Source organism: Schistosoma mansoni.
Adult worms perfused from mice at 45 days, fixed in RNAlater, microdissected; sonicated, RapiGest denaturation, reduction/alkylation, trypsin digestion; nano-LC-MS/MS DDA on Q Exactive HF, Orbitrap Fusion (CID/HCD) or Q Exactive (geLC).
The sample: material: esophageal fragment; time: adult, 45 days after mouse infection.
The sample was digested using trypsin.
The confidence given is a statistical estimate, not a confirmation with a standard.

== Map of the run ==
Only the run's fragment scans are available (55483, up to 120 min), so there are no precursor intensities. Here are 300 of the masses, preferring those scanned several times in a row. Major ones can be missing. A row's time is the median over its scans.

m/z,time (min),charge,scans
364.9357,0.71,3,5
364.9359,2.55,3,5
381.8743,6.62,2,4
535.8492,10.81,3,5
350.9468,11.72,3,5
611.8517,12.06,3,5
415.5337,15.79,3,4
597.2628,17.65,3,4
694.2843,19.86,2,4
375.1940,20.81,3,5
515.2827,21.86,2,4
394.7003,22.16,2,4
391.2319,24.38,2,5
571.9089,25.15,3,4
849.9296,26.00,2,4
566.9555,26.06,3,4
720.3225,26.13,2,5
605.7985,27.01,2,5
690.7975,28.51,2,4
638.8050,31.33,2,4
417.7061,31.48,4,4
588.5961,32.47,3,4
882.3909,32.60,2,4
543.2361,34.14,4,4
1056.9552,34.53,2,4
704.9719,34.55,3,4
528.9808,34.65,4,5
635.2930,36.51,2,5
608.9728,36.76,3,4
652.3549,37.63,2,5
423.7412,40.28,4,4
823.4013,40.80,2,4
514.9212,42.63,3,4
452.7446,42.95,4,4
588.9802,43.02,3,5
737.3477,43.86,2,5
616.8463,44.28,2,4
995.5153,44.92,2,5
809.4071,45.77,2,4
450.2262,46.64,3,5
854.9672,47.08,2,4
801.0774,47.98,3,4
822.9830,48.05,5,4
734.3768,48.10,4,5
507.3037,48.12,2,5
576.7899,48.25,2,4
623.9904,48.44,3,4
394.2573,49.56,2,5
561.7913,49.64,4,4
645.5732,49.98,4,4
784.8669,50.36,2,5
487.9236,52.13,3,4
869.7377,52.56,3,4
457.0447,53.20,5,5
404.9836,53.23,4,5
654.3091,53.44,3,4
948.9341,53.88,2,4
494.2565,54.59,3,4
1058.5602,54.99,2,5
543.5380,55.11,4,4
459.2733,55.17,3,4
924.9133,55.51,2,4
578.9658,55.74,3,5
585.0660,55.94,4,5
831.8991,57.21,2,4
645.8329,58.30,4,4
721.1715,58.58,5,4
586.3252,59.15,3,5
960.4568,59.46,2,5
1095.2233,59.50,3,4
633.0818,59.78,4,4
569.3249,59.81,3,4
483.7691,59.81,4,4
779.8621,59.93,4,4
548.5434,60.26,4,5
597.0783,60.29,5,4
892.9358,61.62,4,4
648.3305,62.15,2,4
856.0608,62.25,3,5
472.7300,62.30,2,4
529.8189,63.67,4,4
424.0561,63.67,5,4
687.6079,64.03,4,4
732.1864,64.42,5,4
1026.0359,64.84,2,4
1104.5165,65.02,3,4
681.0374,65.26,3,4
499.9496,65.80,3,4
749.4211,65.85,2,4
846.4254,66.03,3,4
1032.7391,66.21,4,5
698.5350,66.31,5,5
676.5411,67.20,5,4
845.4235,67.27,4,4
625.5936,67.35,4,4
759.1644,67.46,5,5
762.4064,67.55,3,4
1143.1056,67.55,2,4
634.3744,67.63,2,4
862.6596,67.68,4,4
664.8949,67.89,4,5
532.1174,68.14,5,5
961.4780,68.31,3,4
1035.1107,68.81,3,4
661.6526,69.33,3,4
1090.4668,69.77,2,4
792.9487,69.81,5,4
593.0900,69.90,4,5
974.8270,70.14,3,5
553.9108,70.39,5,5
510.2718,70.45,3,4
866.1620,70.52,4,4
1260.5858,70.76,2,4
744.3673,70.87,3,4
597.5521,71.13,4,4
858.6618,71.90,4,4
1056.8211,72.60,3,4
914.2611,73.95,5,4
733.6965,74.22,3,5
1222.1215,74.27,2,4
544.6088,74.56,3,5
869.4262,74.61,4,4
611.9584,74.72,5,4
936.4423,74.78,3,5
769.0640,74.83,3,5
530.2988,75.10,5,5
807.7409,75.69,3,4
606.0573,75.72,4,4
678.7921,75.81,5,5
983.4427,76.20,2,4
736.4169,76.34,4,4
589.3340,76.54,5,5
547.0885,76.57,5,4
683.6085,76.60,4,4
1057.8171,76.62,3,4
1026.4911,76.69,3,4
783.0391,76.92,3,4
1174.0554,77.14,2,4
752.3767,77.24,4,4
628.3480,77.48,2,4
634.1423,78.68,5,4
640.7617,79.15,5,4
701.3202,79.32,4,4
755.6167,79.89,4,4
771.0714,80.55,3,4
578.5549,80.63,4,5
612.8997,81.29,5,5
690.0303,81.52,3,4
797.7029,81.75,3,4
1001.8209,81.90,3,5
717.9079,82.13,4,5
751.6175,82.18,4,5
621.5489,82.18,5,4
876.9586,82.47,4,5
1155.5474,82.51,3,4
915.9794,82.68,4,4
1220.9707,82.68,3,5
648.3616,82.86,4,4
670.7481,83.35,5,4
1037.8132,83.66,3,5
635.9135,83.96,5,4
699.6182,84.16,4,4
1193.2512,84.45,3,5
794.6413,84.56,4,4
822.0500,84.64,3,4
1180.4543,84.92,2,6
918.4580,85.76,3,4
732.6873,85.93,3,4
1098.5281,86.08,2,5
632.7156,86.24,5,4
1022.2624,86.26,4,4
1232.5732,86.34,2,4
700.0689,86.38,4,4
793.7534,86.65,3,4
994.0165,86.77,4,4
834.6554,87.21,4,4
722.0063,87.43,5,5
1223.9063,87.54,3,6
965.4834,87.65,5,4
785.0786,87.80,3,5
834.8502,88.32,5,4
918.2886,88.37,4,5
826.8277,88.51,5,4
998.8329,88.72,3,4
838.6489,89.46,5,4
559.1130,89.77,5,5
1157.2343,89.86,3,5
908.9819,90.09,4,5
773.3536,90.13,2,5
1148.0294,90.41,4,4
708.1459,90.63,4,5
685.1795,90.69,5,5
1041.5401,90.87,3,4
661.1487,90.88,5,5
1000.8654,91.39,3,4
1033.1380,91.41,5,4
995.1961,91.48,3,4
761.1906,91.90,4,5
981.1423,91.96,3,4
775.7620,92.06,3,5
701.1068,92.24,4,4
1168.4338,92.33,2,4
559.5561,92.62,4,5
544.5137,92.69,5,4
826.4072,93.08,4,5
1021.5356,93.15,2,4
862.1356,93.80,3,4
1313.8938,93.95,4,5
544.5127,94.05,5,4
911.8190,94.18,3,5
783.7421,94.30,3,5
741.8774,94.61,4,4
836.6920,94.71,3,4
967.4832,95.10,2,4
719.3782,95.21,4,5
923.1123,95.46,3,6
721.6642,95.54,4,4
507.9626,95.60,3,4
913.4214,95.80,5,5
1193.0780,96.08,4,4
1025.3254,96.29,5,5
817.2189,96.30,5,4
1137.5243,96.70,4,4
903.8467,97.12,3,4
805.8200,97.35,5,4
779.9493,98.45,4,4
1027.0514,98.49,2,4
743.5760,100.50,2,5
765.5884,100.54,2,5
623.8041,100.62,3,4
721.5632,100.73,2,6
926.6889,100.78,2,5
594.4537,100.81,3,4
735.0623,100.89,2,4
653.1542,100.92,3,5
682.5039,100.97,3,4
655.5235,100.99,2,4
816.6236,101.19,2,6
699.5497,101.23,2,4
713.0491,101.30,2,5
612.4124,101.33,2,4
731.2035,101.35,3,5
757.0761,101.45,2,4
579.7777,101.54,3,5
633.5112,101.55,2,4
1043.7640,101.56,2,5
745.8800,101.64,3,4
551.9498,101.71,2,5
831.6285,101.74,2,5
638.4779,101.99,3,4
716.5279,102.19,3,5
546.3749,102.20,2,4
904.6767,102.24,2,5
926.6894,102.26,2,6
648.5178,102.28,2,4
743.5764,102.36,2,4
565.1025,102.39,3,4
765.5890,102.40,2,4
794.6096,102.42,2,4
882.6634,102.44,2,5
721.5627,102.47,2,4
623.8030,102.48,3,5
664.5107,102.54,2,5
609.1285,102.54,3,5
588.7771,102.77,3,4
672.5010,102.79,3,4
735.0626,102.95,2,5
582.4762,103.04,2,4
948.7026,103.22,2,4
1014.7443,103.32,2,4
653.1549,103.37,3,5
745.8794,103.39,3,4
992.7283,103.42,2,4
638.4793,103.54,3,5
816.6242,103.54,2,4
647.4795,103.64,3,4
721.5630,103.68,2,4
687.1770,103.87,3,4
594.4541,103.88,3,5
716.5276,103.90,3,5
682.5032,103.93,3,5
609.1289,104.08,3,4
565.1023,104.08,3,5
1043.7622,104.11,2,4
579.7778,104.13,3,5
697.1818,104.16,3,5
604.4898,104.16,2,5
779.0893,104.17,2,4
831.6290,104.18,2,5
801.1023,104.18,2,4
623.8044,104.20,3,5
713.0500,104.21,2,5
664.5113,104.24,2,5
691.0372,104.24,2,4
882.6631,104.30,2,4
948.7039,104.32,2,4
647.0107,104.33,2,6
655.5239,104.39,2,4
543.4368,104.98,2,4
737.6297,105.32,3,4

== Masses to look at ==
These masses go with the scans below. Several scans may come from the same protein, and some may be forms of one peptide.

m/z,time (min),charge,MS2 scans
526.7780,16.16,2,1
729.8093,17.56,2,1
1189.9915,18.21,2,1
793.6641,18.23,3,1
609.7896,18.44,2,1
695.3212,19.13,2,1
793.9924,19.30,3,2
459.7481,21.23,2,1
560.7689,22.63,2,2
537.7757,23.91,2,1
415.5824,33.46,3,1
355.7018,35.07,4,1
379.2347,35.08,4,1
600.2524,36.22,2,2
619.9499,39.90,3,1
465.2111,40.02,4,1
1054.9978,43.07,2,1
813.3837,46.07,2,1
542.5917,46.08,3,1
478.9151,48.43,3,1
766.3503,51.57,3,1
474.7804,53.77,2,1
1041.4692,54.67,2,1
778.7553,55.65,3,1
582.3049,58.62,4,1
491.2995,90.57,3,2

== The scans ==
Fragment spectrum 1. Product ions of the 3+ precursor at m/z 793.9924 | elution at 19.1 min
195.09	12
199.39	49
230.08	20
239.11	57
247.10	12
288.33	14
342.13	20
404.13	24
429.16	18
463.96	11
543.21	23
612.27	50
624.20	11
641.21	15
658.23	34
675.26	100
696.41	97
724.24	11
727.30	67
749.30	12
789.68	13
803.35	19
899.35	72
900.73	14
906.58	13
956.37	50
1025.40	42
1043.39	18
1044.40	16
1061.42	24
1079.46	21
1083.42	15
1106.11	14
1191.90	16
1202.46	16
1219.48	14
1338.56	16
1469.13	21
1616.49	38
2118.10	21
Peak assignments:
- y6+, 675.26
- b9+, 899.35
- b7+, 727.30
- b2+, 239.11
- b6+, 612.27
- b10+, 956.37
- b11-H2O+, 1025.40
- y6-NH3+, 658.23
- y10-NH3+, 1061.42
- internal-PEDSN, 543.21
- y2-NH3+, 230.08
- internal-PED, 342.13
- y7+, 803.35
- internal-PEDS, 429.16
- y12-NH3+, 1219.48
- y2+, 247.10
Top candidate: HTSTGQN[+0.9840]GDGSTGTGSMKPEDSNN (fairly confident, 90%)
From: Polyadenylate-binding protein (G4VQ61)

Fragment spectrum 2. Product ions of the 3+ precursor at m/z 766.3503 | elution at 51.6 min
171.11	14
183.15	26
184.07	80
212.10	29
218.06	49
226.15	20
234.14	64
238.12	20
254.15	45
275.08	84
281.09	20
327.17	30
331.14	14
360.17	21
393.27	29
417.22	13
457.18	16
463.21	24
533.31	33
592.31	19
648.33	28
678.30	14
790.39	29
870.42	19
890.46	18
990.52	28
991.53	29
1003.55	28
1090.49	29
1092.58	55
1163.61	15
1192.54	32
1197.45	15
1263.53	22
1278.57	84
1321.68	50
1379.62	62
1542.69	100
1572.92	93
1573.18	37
Peak assignments:
- y13+, 1542.69
- y11+, 1278.57
- b3+, 275.08
- y2+, 234.14
- y12+, 1379.62
- b2+, 218.06
- internal-PGV, 254.15
- y4+, 533.31
- y9+, 1090.49
- y5+, 648.33
- internal-C[+57.0215]GL, 331.14
Top candidate: GC[+57.0215]GLNPGVYTSTSSHMDWISK (fairly confident, 90%)
From: Serine protease 2 (SP2, V5UMR3)

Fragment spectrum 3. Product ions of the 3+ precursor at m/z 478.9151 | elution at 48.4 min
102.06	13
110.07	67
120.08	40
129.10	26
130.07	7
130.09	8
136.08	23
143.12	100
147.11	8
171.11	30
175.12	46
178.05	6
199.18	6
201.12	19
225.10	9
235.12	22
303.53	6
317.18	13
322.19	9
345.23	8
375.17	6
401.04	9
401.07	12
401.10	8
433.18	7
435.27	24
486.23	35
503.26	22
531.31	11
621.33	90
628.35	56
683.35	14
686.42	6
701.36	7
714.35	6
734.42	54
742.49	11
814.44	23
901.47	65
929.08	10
Peak assignments:
- a2+, 143.12
- H immonium, 110.07
- y7+, 901.47
- y5+, 628.35
- y1+, 175.12
- b2+, 171.11
- y6+, 814.44
- internal-PH, 235.12
- E immonium, 102.06
- y4+, 531.31
- internal-HS, 225.10
- y3+, 345.23
Top candidate: AVEPHSWPWAVR (confident, 99%)
From: Serine protease 2 (SP2, V5UMR3)
Likely interfering peptide: KPYNPTLGEIFR, 3+, precursor 478.93. Ions: y2+ 322.19, y3+ 435.27, b4+ 503.26, y5+ 621.33, b6+ 701.36, y6+ 734.42

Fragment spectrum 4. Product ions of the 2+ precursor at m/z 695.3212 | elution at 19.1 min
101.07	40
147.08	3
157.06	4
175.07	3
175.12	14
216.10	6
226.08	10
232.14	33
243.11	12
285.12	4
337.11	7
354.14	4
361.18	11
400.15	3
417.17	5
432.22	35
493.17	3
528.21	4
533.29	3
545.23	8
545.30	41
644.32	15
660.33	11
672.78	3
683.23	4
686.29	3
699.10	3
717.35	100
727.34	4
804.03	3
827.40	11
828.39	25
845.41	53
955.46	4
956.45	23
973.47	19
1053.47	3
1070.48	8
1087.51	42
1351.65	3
Peak assignments:
- y7+, 717.35
- y8+, 845.41
- y10+, 1087.51
- y5+, 545.30
- Q immonium, 101.07
- y4+, 432.22
- y2+, 232.14
- y8-NH3+, 828.39
- y9-NH3+, 956.45
- y9+, 973.47
- y1+, 175.12
- internal-QN, 243.11
- y6+, 660.33
- y3+, 361.18
- y8-H2O+, 827.40
- b5+, 545.23
- y10-NH3+, 1070.48
- internal-SQ, 216.10
- b4+, 417.17
- b3-H2O+, 285.12
- y9-H2O+, 955.46
- b5-NH3+, 528.21
- b2-H2O+, 157.06
- b2+, 175.07
- b4-NH3+, 400.15
- a2+, 147.08
Top candidate: SSQNQQGDIAEGR (confident, 99%)
From: Polyadenylate-binding protein (G4VQ61)

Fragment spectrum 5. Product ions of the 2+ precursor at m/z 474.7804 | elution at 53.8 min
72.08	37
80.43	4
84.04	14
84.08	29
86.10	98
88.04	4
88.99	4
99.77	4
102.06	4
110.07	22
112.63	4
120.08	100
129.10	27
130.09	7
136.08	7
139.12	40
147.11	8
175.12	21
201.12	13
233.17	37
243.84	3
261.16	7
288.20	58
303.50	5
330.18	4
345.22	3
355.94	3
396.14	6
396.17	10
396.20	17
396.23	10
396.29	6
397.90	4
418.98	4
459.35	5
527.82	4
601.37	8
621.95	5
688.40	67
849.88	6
Peak assignments: no ion series assigned
Top candidate: unidentified

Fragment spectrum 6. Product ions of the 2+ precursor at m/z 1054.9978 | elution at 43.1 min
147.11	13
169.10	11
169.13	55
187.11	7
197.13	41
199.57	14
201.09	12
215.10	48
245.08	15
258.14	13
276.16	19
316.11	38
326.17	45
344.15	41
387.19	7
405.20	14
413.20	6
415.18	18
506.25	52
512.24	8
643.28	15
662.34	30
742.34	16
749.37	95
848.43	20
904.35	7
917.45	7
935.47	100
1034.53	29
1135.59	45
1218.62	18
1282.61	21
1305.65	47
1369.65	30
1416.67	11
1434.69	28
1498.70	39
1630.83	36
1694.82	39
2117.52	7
Peak assignments:
- y12+, 1498.70
- b12+, 1282.61
- a3+, 258.14
- y1+, 147.11
Top candidate: LDGPVESWLGDIEEQMYK (tentative, 45%); else KIEDDVERMIDMIDEEK as its M+1 isotope (doubtful, 10%)
From: Dynein axonemal heavy chain 2 (A0A3Q0KTZ4), if the peptide is right

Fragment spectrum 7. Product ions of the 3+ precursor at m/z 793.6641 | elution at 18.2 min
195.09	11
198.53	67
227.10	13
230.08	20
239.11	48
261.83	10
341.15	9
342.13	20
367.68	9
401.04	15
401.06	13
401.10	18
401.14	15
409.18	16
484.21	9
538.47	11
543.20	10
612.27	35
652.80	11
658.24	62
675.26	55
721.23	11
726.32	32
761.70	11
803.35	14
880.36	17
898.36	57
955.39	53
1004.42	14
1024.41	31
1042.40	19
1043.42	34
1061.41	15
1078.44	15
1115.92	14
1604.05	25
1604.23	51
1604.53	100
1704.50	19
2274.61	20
Against scan 1, this peptide measures about 0.98 Da lighter. The peaks in common include that scan's b2+, b6+, y6+ and y7+. Moved by the same mass: that scan's b7+ to 726.32, b9+ to 898.36, b10+ to 955.39.
Peak assignments:
- y6-NH3+, 658.24
- b9+, 898.36
- y6+, 675.26
- b10+, 955.39
- b2+, 239.11
- b6+, 612.27
- b7+, 726.32
- b11-H2O+, 1024.41
- internal-PED, 342.13
- y2-NH3+, 230.08
- b11+, 1042.40
- b9-H2O+, 880.36
- b4-H2O+, 409.18
- y10+, 1078.44
- y10-NH3+, 1061.41
- y7+, 803.35
- internal-PE, 227.10
- internal-PEDSN, 543.20
- b5+, 484.21
Top candidate: HTSTGQNGDGSTGTGSMKPEDSNN (fairly confident, 90%)
From: Polyadenylate-binding protein (G4VQ61)

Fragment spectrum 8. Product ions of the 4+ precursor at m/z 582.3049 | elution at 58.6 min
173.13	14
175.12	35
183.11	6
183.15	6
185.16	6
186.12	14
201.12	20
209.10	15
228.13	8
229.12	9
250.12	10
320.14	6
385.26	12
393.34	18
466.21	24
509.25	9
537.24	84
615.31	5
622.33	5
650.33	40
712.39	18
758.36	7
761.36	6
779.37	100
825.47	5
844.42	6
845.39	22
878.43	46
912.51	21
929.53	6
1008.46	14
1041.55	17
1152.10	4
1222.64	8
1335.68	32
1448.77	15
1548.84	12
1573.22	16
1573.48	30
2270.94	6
Peak assignments:
- b7+, 779.37
- b5+, 537.24
- b8+, 878.43
- b6+, 650.33
- y1+, 175.12
- y11+, 1335.68
- b4+, 466.21
- y8-NH3+, 912.51
- internal-SL, 201.12
- y6-NH3+, 712.39
- y9-NH3+, 1041.55
- b2+, 209.10
- y12+, 1448.77
- internal-SL-CO, 173.13
- y3+, 385.26
- internal-EV, 229.12
- a5+, 509.25
- internal-LN, 228.13
- b7-H2O+, 761.36
- y8+, 929.53
- internal-SL-H2O, 183.11
- b3-H2O+, 320.14
- a6+, 622.33
- y7-NH3+, 825.47
Top candidate: HAEQALEVLNYESLMGRPIR (confident, 99%)
From: Polyadenylate-binding protein (G4VQ61)

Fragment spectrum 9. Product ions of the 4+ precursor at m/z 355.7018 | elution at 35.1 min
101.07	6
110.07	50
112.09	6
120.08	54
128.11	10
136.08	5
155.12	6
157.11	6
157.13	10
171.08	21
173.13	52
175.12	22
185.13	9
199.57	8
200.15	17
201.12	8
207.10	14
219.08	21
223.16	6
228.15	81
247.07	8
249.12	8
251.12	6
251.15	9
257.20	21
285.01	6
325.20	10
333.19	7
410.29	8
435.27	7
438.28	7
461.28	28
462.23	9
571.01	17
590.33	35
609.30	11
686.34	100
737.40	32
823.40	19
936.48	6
Peak assignments:
- y5+, 686.34
- a2+, 173.13
- H immonium, 110.07
- y1+, 175.12
- y6+, 823.40
- b2+, 201.12
- internal-AILH, 435.27
- y1-H2O+, 157.11
- y7+, 936.48
- R-NH3 immonium, 112.09
- Y immonium, 136.08
Top candidate: VTVAILHPNYHR (fairly confident, 90%)
From: Serine protease 2 (SP2, V5UMR3)
Likely interfering peptide: RAPIDMFEGTRK, 4+, precursor 355.94. Ions: b2+ 228.15, b3+ 325.20, b4+ 438.28, y4+ 461.28, y5+ 590.33, y6+ 737.40

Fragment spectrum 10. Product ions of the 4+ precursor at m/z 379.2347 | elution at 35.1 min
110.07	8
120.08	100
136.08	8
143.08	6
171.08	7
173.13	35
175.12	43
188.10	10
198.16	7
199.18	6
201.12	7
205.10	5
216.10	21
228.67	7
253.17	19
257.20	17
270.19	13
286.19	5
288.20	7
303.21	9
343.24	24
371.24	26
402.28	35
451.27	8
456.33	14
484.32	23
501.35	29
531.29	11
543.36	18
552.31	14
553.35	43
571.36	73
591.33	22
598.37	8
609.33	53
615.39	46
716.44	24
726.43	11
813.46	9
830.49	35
Peak assignments:
- b5+, 571.36
- y5+, 615.39
- y1+, 175.12
- b5-H2O+, 553.35
- y3+, 402.28
- y7+, 830.49
- internal-LS-CO, 173.13
- y4+, 501.35
- b3+, 371.24
- y6+, 716.44
- a3+, 343.24
- b4+, 484.32
- internal-NT, 216.10
- b2-NH3+, 253.17
- a5+, 543.36
- a4+, 456.33
- b2+, 270.19
- internal-NT-CO, 188.10
- y2+, 303.21
- y7-NH3+, 813.46
- y5-NH3+, 598.37
- internal-LS, 201.12
- y2-NH3+, 286.19
Top candidate: LRTLSINTNVVKR (confident, 99%)
From: Tubulin-specific chaperone A (A0A3Q0KCZ4)

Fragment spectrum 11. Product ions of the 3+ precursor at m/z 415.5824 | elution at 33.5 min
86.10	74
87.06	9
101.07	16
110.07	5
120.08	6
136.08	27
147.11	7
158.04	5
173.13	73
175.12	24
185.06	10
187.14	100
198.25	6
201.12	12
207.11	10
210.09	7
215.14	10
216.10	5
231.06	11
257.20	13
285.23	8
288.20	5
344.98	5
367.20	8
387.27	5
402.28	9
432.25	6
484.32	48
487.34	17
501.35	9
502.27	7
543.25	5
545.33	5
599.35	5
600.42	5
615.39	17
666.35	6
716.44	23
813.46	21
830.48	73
Against scan 10, this peptide measures about 269.18 Da lighter. Recurring here: scan 10's y1+, y3+, y4+, y5+, y6+ and y7+. Moved by the same mass: scan 10's b4+ to 215.14 (b2+ here).
Peak assignments:
- a2+, 187.14
- L/I immonium, 86.10
- internal-LS-CO, 173.13
- y7+, 830.48
- y4-NH3+, 484.32
- y1+, 175.12
- y6+, 716.44
- y7-NH3+, 813.46
- y5+, 615.39
- internal-LS, 201.12
- b2+, 215.14
- N immonium, 87.06
- y3+, 402.28
- y4+, 501.35
- internal-NT, 216.10
Top candidate: TLSINTNVVKR (confident, 99%)
From: Tubulin-specific chaperone A (A0A3Q0KCZ4)

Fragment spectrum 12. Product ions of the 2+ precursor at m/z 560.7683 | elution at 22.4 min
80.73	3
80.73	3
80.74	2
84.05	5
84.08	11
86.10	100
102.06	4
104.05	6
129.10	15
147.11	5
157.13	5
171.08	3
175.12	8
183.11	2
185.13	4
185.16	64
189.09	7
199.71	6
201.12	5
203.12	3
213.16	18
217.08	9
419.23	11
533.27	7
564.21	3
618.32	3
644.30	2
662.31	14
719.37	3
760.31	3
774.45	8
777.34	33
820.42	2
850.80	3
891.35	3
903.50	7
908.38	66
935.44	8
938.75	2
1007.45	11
Peak assignments:
- L/I immonium, 86.10
- y8+, 908.38
- a2+, 185.16
- y7+, 777.34
- b2+, 213.16
- y1-H2O+, 129.10
- y6+, 662.31
- y4+, 419.23
- K-NH3 immonium, 84.08
- y9+, 1007.45
- y5+, 533.27
- M immonium, 104.05
- E-H2O immonium, 84.05
- y1+, 147.11
- E immonium, 102.06
- y7-NH3+, 760.31
- y8-NH3+, 891.35
- y6-H2O+, 644.30
Top candidate: IVMDENGQSK (confident, 99%)
From: Polyadenylate-binding protein (G4VQ61)

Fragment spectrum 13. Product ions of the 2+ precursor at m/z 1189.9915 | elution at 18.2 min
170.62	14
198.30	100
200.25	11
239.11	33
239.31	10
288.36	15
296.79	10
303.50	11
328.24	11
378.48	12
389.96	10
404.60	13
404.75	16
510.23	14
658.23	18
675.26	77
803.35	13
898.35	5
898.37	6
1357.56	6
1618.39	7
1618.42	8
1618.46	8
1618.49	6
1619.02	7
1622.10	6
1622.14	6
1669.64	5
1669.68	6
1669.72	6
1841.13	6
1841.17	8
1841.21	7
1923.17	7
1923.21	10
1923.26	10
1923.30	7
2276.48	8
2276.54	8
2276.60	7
Same neutral mass as scan 7, in a different charge state and at about the same time. Shared peaks include scan 7's b2+, b9+, y6+ and y7+.
Peak assignments:
- y6+, 675.26
- b2+, 239.11
- y6-NH3+, 658.23
- y7+, 803.35
- b9+, 898.37
Top candidate: HTSTGQNGDGSTGTGSMKPEDSNN (tentative, 60%)
From: Polyadenylate-binding protein (G4VQ61), if the peptide is right

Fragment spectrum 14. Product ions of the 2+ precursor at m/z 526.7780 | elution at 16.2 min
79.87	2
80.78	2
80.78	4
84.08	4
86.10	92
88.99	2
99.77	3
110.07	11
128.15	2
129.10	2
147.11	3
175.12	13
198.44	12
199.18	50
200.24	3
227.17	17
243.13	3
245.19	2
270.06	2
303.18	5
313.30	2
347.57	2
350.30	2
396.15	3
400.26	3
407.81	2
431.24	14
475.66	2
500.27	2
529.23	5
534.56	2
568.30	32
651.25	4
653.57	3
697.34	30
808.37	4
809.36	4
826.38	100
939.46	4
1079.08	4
Peak assignments:
- y6+, 826.38
- L/I immonium, 86.10
- a2+, 199.18
- y4+, 568.30
- y5+, 697.34
- b2+, 227.17
- y3+, 431.24
- y1+, 175.12
- H immonium, 110.07
- y2+, 303.18
- y7+, 939.46
- y6-NH3+, 809.36
- y6-H2O+, 808.37
- internal-IE, 243.13
- internal-EEH, 396.15
Top candidate: LIEEHQQR (confident, 99%)
From: Polyadenylate-binding protein (G4VQ61)

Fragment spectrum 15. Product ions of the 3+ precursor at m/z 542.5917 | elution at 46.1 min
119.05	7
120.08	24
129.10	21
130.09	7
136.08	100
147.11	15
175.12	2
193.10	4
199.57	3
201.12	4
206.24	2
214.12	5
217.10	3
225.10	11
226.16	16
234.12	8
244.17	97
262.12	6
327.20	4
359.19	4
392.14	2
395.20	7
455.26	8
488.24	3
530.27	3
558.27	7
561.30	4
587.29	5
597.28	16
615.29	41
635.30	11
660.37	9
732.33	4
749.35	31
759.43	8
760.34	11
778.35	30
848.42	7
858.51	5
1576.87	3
Peak assignments:
- Y immonium, 136.08
- y2+, 244.17
- b6+, 615.29
- y6+, 749.35
- b7+, 778.35
- F immonium, 120.08
- y1-H2O+, 129.10
- b6-H2O+, 597.28
- y2-H2O+, 226.16
- y1+, 147.11
- y5+, 635.30
- b7-H2O+, 760.34
- b2+, 225.10
- internal-NF-CO, 234.12
- b4+, 395.20
- b5+, 558.27
- y1-NH3+, 130.09
- y7+, 848.42
- internal-NF, 262.12
- a6+, 587.29
- internal-VN, 214.12
- y3+, 359.19
- y6-NH3+, 732.33
- internal-SL, 201.12
- y4+, 488.24
- a5+, 530.27
- internal-FED, 392.14
Top candidate: HSLGYGYVNFEDPK (confident, 99%)
From: Polyadenylate-binding protein (G4VQ61)

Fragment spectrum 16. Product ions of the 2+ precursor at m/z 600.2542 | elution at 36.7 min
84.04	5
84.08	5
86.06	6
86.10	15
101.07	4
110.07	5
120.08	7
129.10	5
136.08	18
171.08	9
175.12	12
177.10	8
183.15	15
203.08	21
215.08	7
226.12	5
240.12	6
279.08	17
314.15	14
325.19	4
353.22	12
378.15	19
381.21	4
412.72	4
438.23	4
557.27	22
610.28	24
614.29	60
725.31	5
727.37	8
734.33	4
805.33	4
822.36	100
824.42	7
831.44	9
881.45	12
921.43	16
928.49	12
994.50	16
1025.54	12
Peak assignments:
- y6+, 822.36
- y4+, 610.28
- b3+, 378.15
- b2+, 279.08
- y7+, 921.43
- b3-CH4SO+, 314.15
- y1+, 175.12
- F immonium, 120.08
- b2-CH4SO+, 215.08
- Q-NH3 immonium, 84.04
- y5+, 725.31
- y6-NH3+, 805.33
- Q immonium, 101.07
Top candidate: M[+15.9949]MVPDC[+57.0215]QFR (tentative, 60%); else MM[+15.9949]VPDC[+57.0215]QFR (tentative, 40%)
From: Tubulin-specific chaperone A (A0A3Q0KCZ4)

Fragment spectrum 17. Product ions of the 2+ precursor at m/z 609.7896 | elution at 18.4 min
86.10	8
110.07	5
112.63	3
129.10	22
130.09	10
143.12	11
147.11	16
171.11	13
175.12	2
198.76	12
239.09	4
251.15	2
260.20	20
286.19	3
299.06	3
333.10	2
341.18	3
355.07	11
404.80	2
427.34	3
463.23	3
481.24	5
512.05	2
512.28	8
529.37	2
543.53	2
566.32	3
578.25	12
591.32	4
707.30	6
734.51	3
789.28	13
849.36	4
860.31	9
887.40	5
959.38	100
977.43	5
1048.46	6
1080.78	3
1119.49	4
Peak assignments:
- b9+, 959.38
- y1-H2O+, 129.10
- y2+, 260.20
- y1+, 147.11
- b2+, 171.11
- b6+, 578.25
- a2+, 143.12
- y1-NH3+, 130.09
- y4+, 512.28
- L/I immonium, 86.10
- b7+, 707.30
- y9+, 1048.46
- H immonium, 110.07
- y8+, 977.43
Top candidate: VAAQADEHDIK plus a sodium ion in place of a proton (+21.982 Da), site not determined (fairly confident, 90%)
From: Tubulin-specific chaperone A (A0A3Q0KCZ4)

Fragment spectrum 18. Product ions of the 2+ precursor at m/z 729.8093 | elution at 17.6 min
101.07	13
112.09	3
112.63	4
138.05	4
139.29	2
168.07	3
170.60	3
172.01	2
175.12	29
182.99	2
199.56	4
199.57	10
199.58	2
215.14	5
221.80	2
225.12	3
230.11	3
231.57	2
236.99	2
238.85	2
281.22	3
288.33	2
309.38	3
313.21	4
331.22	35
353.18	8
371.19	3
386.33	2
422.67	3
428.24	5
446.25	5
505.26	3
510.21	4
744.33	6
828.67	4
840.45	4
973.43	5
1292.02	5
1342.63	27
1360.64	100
Peak assignments: no ion series assigned
Top candidate: not identified

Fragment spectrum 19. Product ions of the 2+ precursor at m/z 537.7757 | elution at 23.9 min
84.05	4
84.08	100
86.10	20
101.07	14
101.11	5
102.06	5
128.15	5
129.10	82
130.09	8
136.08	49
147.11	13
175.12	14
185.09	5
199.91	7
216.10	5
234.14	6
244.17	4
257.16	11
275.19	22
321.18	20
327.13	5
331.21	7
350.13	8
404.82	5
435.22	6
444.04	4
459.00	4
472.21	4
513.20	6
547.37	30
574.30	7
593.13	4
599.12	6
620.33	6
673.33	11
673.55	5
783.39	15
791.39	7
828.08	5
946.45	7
Peak assignments:
- K-NH3 immonium, 84.08
- y1-H2O+, 129.10
- Y immonium, 136.08
- L/I immonium, 86.10
- y3+, 321.18
- y7+, 783.39
- y1+, 147.11
- y1-NH3+, 130.09
- internal-YAD, 350.13
- y8+, 946.45
- y6+, 620.33
- internal-YYAD, 513.20
- y2+, 234.14
- a1+, 101.11
Top candidate: KYYADISSK (confident, 99%)
From: Serine protease 2 (SP2, V5UMR3)

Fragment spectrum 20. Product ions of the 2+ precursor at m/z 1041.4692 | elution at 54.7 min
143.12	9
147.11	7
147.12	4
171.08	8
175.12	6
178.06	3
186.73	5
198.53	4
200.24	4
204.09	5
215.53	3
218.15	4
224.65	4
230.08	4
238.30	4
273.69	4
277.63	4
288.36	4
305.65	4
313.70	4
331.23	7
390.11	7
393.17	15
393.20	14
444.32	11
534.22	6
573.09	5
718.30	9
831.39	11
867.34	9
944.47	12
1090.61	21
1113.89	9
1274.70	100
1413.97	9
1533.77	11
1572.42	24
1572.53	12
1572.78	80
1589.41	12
Peak assignments:
- y12+, 1274.70
- y10+, 1090.61
- y4+, 444.32
- y1+, 147.11
- y3+, 331.23
- b3+, 390.11
- internal-PSYDA, 534.22
- b2+, 230.08
- y2+, 218.15
Top candidate: DNC[+57.0215]C[+57.0215]SGNPSPSYDAIILAK (fairly confident, 90%)
From: hydroxymethylbilane synthase (G4VRL5)

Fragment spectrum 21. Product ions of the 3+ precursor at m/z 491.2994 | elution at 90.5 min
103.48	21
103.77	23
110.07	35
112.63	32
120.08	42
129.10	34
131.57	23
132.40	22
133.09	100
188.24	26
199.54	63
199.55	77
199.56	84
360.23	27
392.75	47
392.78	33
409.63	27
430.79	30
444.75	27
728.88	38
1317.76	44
Peak assignments:
- y1-H2O+, 129.10
- y3+, 360.23
Top candidate: KPKVTLTKESVNK (tentative, 40%)
From: Uncharacterized protein (c14692_g1_i1, A0A146MJ35), if the peptide is right

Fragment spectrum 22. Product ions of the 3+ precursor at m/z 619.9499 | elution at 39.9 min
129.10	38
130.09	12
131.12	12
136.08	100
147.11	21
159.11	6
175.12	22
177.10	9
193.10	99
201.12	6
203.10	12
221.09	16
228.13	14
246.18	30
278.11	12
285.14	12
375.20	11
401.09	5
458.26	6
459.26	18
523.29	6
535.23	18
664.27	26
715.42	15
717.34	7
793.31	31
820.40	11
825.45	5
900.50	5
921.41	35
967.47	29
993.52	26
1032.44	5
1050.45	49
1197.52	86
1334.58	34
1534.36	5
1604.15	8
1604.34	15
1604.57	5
Peak assignments:
- Y immonium, 136.08
- a2+, 193.10
- y9+, 1197.52
- y8+, 1050.45
- y7+, 921.41
- y10+, 1334.58
- y6+, 793.31
- y5+, 664.27
- y1+, 175.12
- y4+, 535.23
- b2+, 221.09
- internal-HF, 285.14
- b3+, 278.11
- y3+, 375.20
- y11++, 717.34
- y8-H2O+, 1032.44
Top candidate: GYGFVHFEKEEC[+57.0215]AER (fairly confident, 90%)
From: Polyadenylate-binding protein (G4VQ61)

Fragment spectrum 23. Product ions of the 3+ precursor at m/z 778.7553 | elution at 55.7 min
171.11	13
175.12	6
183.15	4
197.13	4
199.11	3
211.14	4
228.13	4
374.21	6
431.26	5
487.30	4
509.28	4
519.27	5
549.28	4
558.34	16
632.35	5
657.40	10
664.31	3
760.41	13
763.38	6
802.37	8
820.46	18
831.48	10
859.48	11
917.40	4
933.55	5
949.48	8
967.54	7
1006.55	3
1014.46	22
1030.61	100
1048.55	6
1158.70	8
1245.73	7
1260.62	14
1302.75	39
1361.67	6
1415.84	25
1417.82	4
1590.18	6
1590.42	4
Peak assignments:
- y9+, 1030.61
- y12+, 1302.75
- y13+, 1415.84
- y7+, 820.46
- y5+, 558.34
- b2+, 171.11
- y6+, 657.40
- y10+, 1158.70
- y11+, 1245.73
- y3+, 374.21
- y1+, 175.12
- y8+, 933.55
- y4+, 487.30
- internal-PL, 211.14
- internal-PL-CO, 183.15
Top candidate: AVTDM[+15.9949]NGTIIGSKPLYVALAQR (confident, 99%)
From: Polyadenylate-binding protein (G4VQ61)
Likely interfering peptide: VPTPDVSVVDLTC[+57.0215]R, 2+, precursor 779.40. Ions: b2+ 197.13, y4+ 549.28, y5+ 664.31, y6+ 763.38, y8+ 949.48, y9+ 1048.55, y11+ 1260.62, y12+ 1361.67

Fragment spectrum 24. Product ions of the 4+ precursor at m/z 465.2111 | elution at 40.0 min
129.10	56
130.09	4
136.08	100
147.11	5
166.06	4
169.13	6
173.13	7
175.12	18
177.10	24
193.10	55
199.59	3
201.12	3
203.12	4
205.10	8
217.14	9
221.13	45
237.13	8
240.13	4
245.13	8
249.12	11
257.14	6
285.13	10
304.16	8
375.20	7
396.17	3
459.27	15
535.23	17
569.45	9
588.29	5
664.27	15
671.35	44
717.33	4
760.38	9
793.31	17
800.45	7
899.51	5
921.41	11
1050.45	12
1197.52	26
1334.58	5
Same neutral mass as scan 22, in a different charge state and at about the same time. The peaks in common include scan 22's y4+, y5+, y6+, y7+, y8+, y9+, y10+ and y11++.
Peak assignments:
- Y immonium, 136.08
- a2+, 193.10
- y9+, 1197.52
- internal-GF-CO, 177.10
- y1+, 175.12
- y4+, 535.23
- y6+, 793.31
- y5+, 664.27
- y8+, 1050.45
- y7+, 921.41
- internal-HF, 285.13
- internal-GF, 205.10
- internal-VH, 237.13
- y2+, 304.16
- y3+, 375.20
- internal-HF-CO, 257.14
- y10+, 1334.58
- y11++, 717.33
Top candidate: GYGFVHFEKEEC[+57.0215]AER (confident, 99%)
From: Polyadenylate-binding protein (G4VQ61)

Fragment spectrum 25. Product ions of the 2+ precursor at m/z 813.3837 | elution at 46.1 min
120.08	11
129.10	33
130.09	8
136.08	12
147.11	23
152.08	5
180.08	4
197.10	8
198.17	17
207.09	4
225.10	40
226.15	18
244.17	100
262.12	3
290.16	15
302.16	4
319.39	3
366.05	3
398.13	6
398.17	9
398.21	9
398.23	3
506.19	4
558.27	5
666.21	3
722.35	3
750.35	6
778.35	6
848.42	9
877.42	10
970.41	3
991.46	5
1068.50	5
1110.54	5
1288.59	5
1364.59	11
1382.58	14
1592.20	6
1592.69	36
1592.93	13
Same neutral mass as scan 15, in a different charge state and at about the same time. Shared peaks include scan 15's b2+, b5+, b7+, y1+, y2+ and y7+.
Peak assignments:
- y2+, 244.17
- b2+, 225.10
- y1-H2O+, 129.10
- y1+, 147.11
- y2-H2O+, 226.15
- Y immonium, 136.08
- b12-H2O+, 1364.59
- F immonium, 120.08
- b8+, 877.42
- y7+, 848.42
- y1-NH3+, 130.09
- a2+, 197.10
- a7+, 750.35
- b7+, 778.35
- b9+, 991.46
- y11+, 1288.59
- b5+, 558.27
- y9+, 1068.50
- internal-NFED, 506.19
- b2-H2O+, 207.09
- internal-NF, 262.12
Top candidate: HSLGYGYVNFEDPK (confident, 99%)
From: Polyadenylate-binding protein (G4VQ61)

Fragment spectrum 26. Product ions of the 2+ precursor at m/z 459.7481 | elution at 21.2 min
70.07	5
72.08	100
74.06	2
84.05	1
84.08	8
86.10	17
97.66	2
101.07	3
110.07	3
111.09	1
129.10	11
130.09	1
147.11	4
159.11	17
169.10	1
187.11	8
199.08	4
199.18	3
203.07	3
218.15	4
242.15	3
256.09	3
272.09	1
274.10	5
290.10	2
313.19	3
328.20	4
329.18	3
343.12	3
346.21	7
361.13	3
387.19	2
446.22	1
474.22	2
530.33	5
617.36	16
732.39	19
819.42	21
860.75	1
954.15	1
Peak assignments:
- V immonium, 72.08
- y8+, 819.42
- y7+, 732.39
- L/I immonium, 86.10
- a2+, 159.11
- y6+, 617.36
- y1-H2O+, 129.10
- K-NH3 immonium, 84.08
- b2+, 187.11
- y3+, 346.21
- internal-DSA, 274.10
- y5+, 530.33
- y3-H2O+, 328.20
- y1+, 147.11
- y2+, 218.15
- Q immonium, 101.07
- internal-SDSA, 361.13
- y3-NH3+, 329.18
- internal-LQ, 242.15
- internal-SD, 203.07
- internal-DSA-H2O, 256.09
- internal-ALQ, 313.19
- internal-DSAL, 387.19
- internal-SDS, 290.10
- y1-NH3+, 130.09
- Q-NH3 immonium, 84.05
- internal-SDS-H2O, 272.09
- b2-H2O+, 169.10
Top candidate: VSDSALQAK (confident, 99%)
From: Polyadenylate-binding protein (G4VQ61)

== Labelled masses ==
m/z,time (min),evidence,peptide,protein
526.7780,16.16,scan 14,LIEEHQQR,Polyadenylate-binding protein (G4VQ61)
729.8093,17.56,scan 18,unknown,-
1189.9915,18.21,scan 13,HTSTGQNGDGSTGTGSMKPEDSNN (uncertain),"Polyadenylate-binding protein (G4VQ61), if the peptide is right"
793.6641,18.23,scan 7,HTSTGQNGDGSTGTGSMKPEDSNN,Polyadenylate-binding protein (G4VQ61)
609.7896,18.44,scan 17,VAAQADEHDIK with a sodium ion in place of a proton (+21.982 Da) (unlocalised),Tubulin-specific chaperone A (A0A3Q0KCZ4)
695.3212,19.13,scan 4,SSQNQQGDIAEGR,Polyadenylate-binding protein (G4VQ61)
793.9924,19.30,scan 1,HTSTGQN[+0.9840]GDGSTGTGSMKPEDSNN,Polyadenylate-binding protein (G4VQ61)
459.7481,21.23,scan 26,VSDSALQAK,Polyadenylate-binding protein (G4VQ61)
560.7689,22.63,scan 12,IVMDENGQSK,Polyadenylate-binding protein (G4VQ61)
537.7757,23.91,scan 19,KYYADISSK,SP2
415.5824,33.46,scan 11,TLSINTNVVKR,Tubulin-specific chaperone A (A0A3Q0KCZ4)
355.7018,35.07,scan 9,VTVAILHPNYHR,SP2
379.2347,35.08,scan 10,LRTLSINTNVVKR,Tubulin-specific chaperone A (A0A3Q0KCZ4)
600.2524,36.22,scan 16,M[+15.9949]MVPDC[+57.0215]QFR (site uncertain),Tubulin-specific chaperone A (A0A3Q0KCZ4)
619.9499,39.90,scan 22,GYGFVHFEKEEC[+57.0215]AER,Polyadenylate-binding protein (G4VQ61)
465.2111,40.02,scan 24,GYGFVHFEKEEC[+57.0215]AER,Polyadenylate-binding protein (G4VQ61)
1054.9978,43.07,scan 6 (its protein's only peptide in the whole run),LDGPVESWLGDIEEQMYK (only a guess),"Dynein axonemal heavy chain 2 (A0A3Q0KTZ4), if the peptide is right (rests on one peptide)"
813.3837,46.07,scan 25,HSLGYGYVNFEDPK,Polyadenylate-binding protein (G4VQ61)
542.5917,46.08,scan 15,HSLGYGYVNFEDPK,Polyadenylate-binding protein (G4VQ61)
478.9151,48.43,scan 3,AVEPHSWPWAVR,SP2
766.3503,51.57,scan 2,GC[+57.0215]GLNPGVYTSTSSHMDWISK,SP2
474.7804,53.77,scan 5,unknown,-
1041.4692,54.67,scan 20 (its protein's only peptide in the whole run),DNC[+57.0215]C[+57.0215]SGNPSPSYDAIILAK,hydroxymethylbilane synthase (G4VRL5) (rests on one peptide)
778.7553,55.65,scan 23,AVTDM[+15.9949]NGTIIGSKPLYVALAQR,Polyadenylate-binding protein (G4VQ61)
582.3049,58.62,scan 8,HAEQALEVLNYESLMGRPIR,Polyadenylate-binding protein (G4VQ61)
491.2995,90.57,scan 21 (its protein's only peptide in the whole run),KPKVTLTKESVNK (only a guess),"Uncharacterized protein (A0A146MJ35), if the peptide is right (rests on one peptide)"

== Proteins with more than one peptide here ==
- Scans 1, 4, 7, 8, 12, 14, 15, 22, 23, 24, 25 and 26: 9 peptides of Polyadenylate-binding protein (G4VQ61). These scans cover residues 24-32, 52-85, 132-156, 352-373, 381-388 and 690-726 of its 726 residues. Scan 13 may belong here too.
- Scans 2, 3, 9 and 19: 4 peptides of Serine protease 2 (SP2, V5UMR3). These scans cover residues 206-217, 292-303, 422-430 and 474-494 of its 501 residues.
- Scans 10, 11, 16 and 17: 4 peptides of Tubulin-specific chaperone A (A0A3Q0KCZ4). These scans cover residues 6-18, 41-51 and 62-70 of its 109 residues.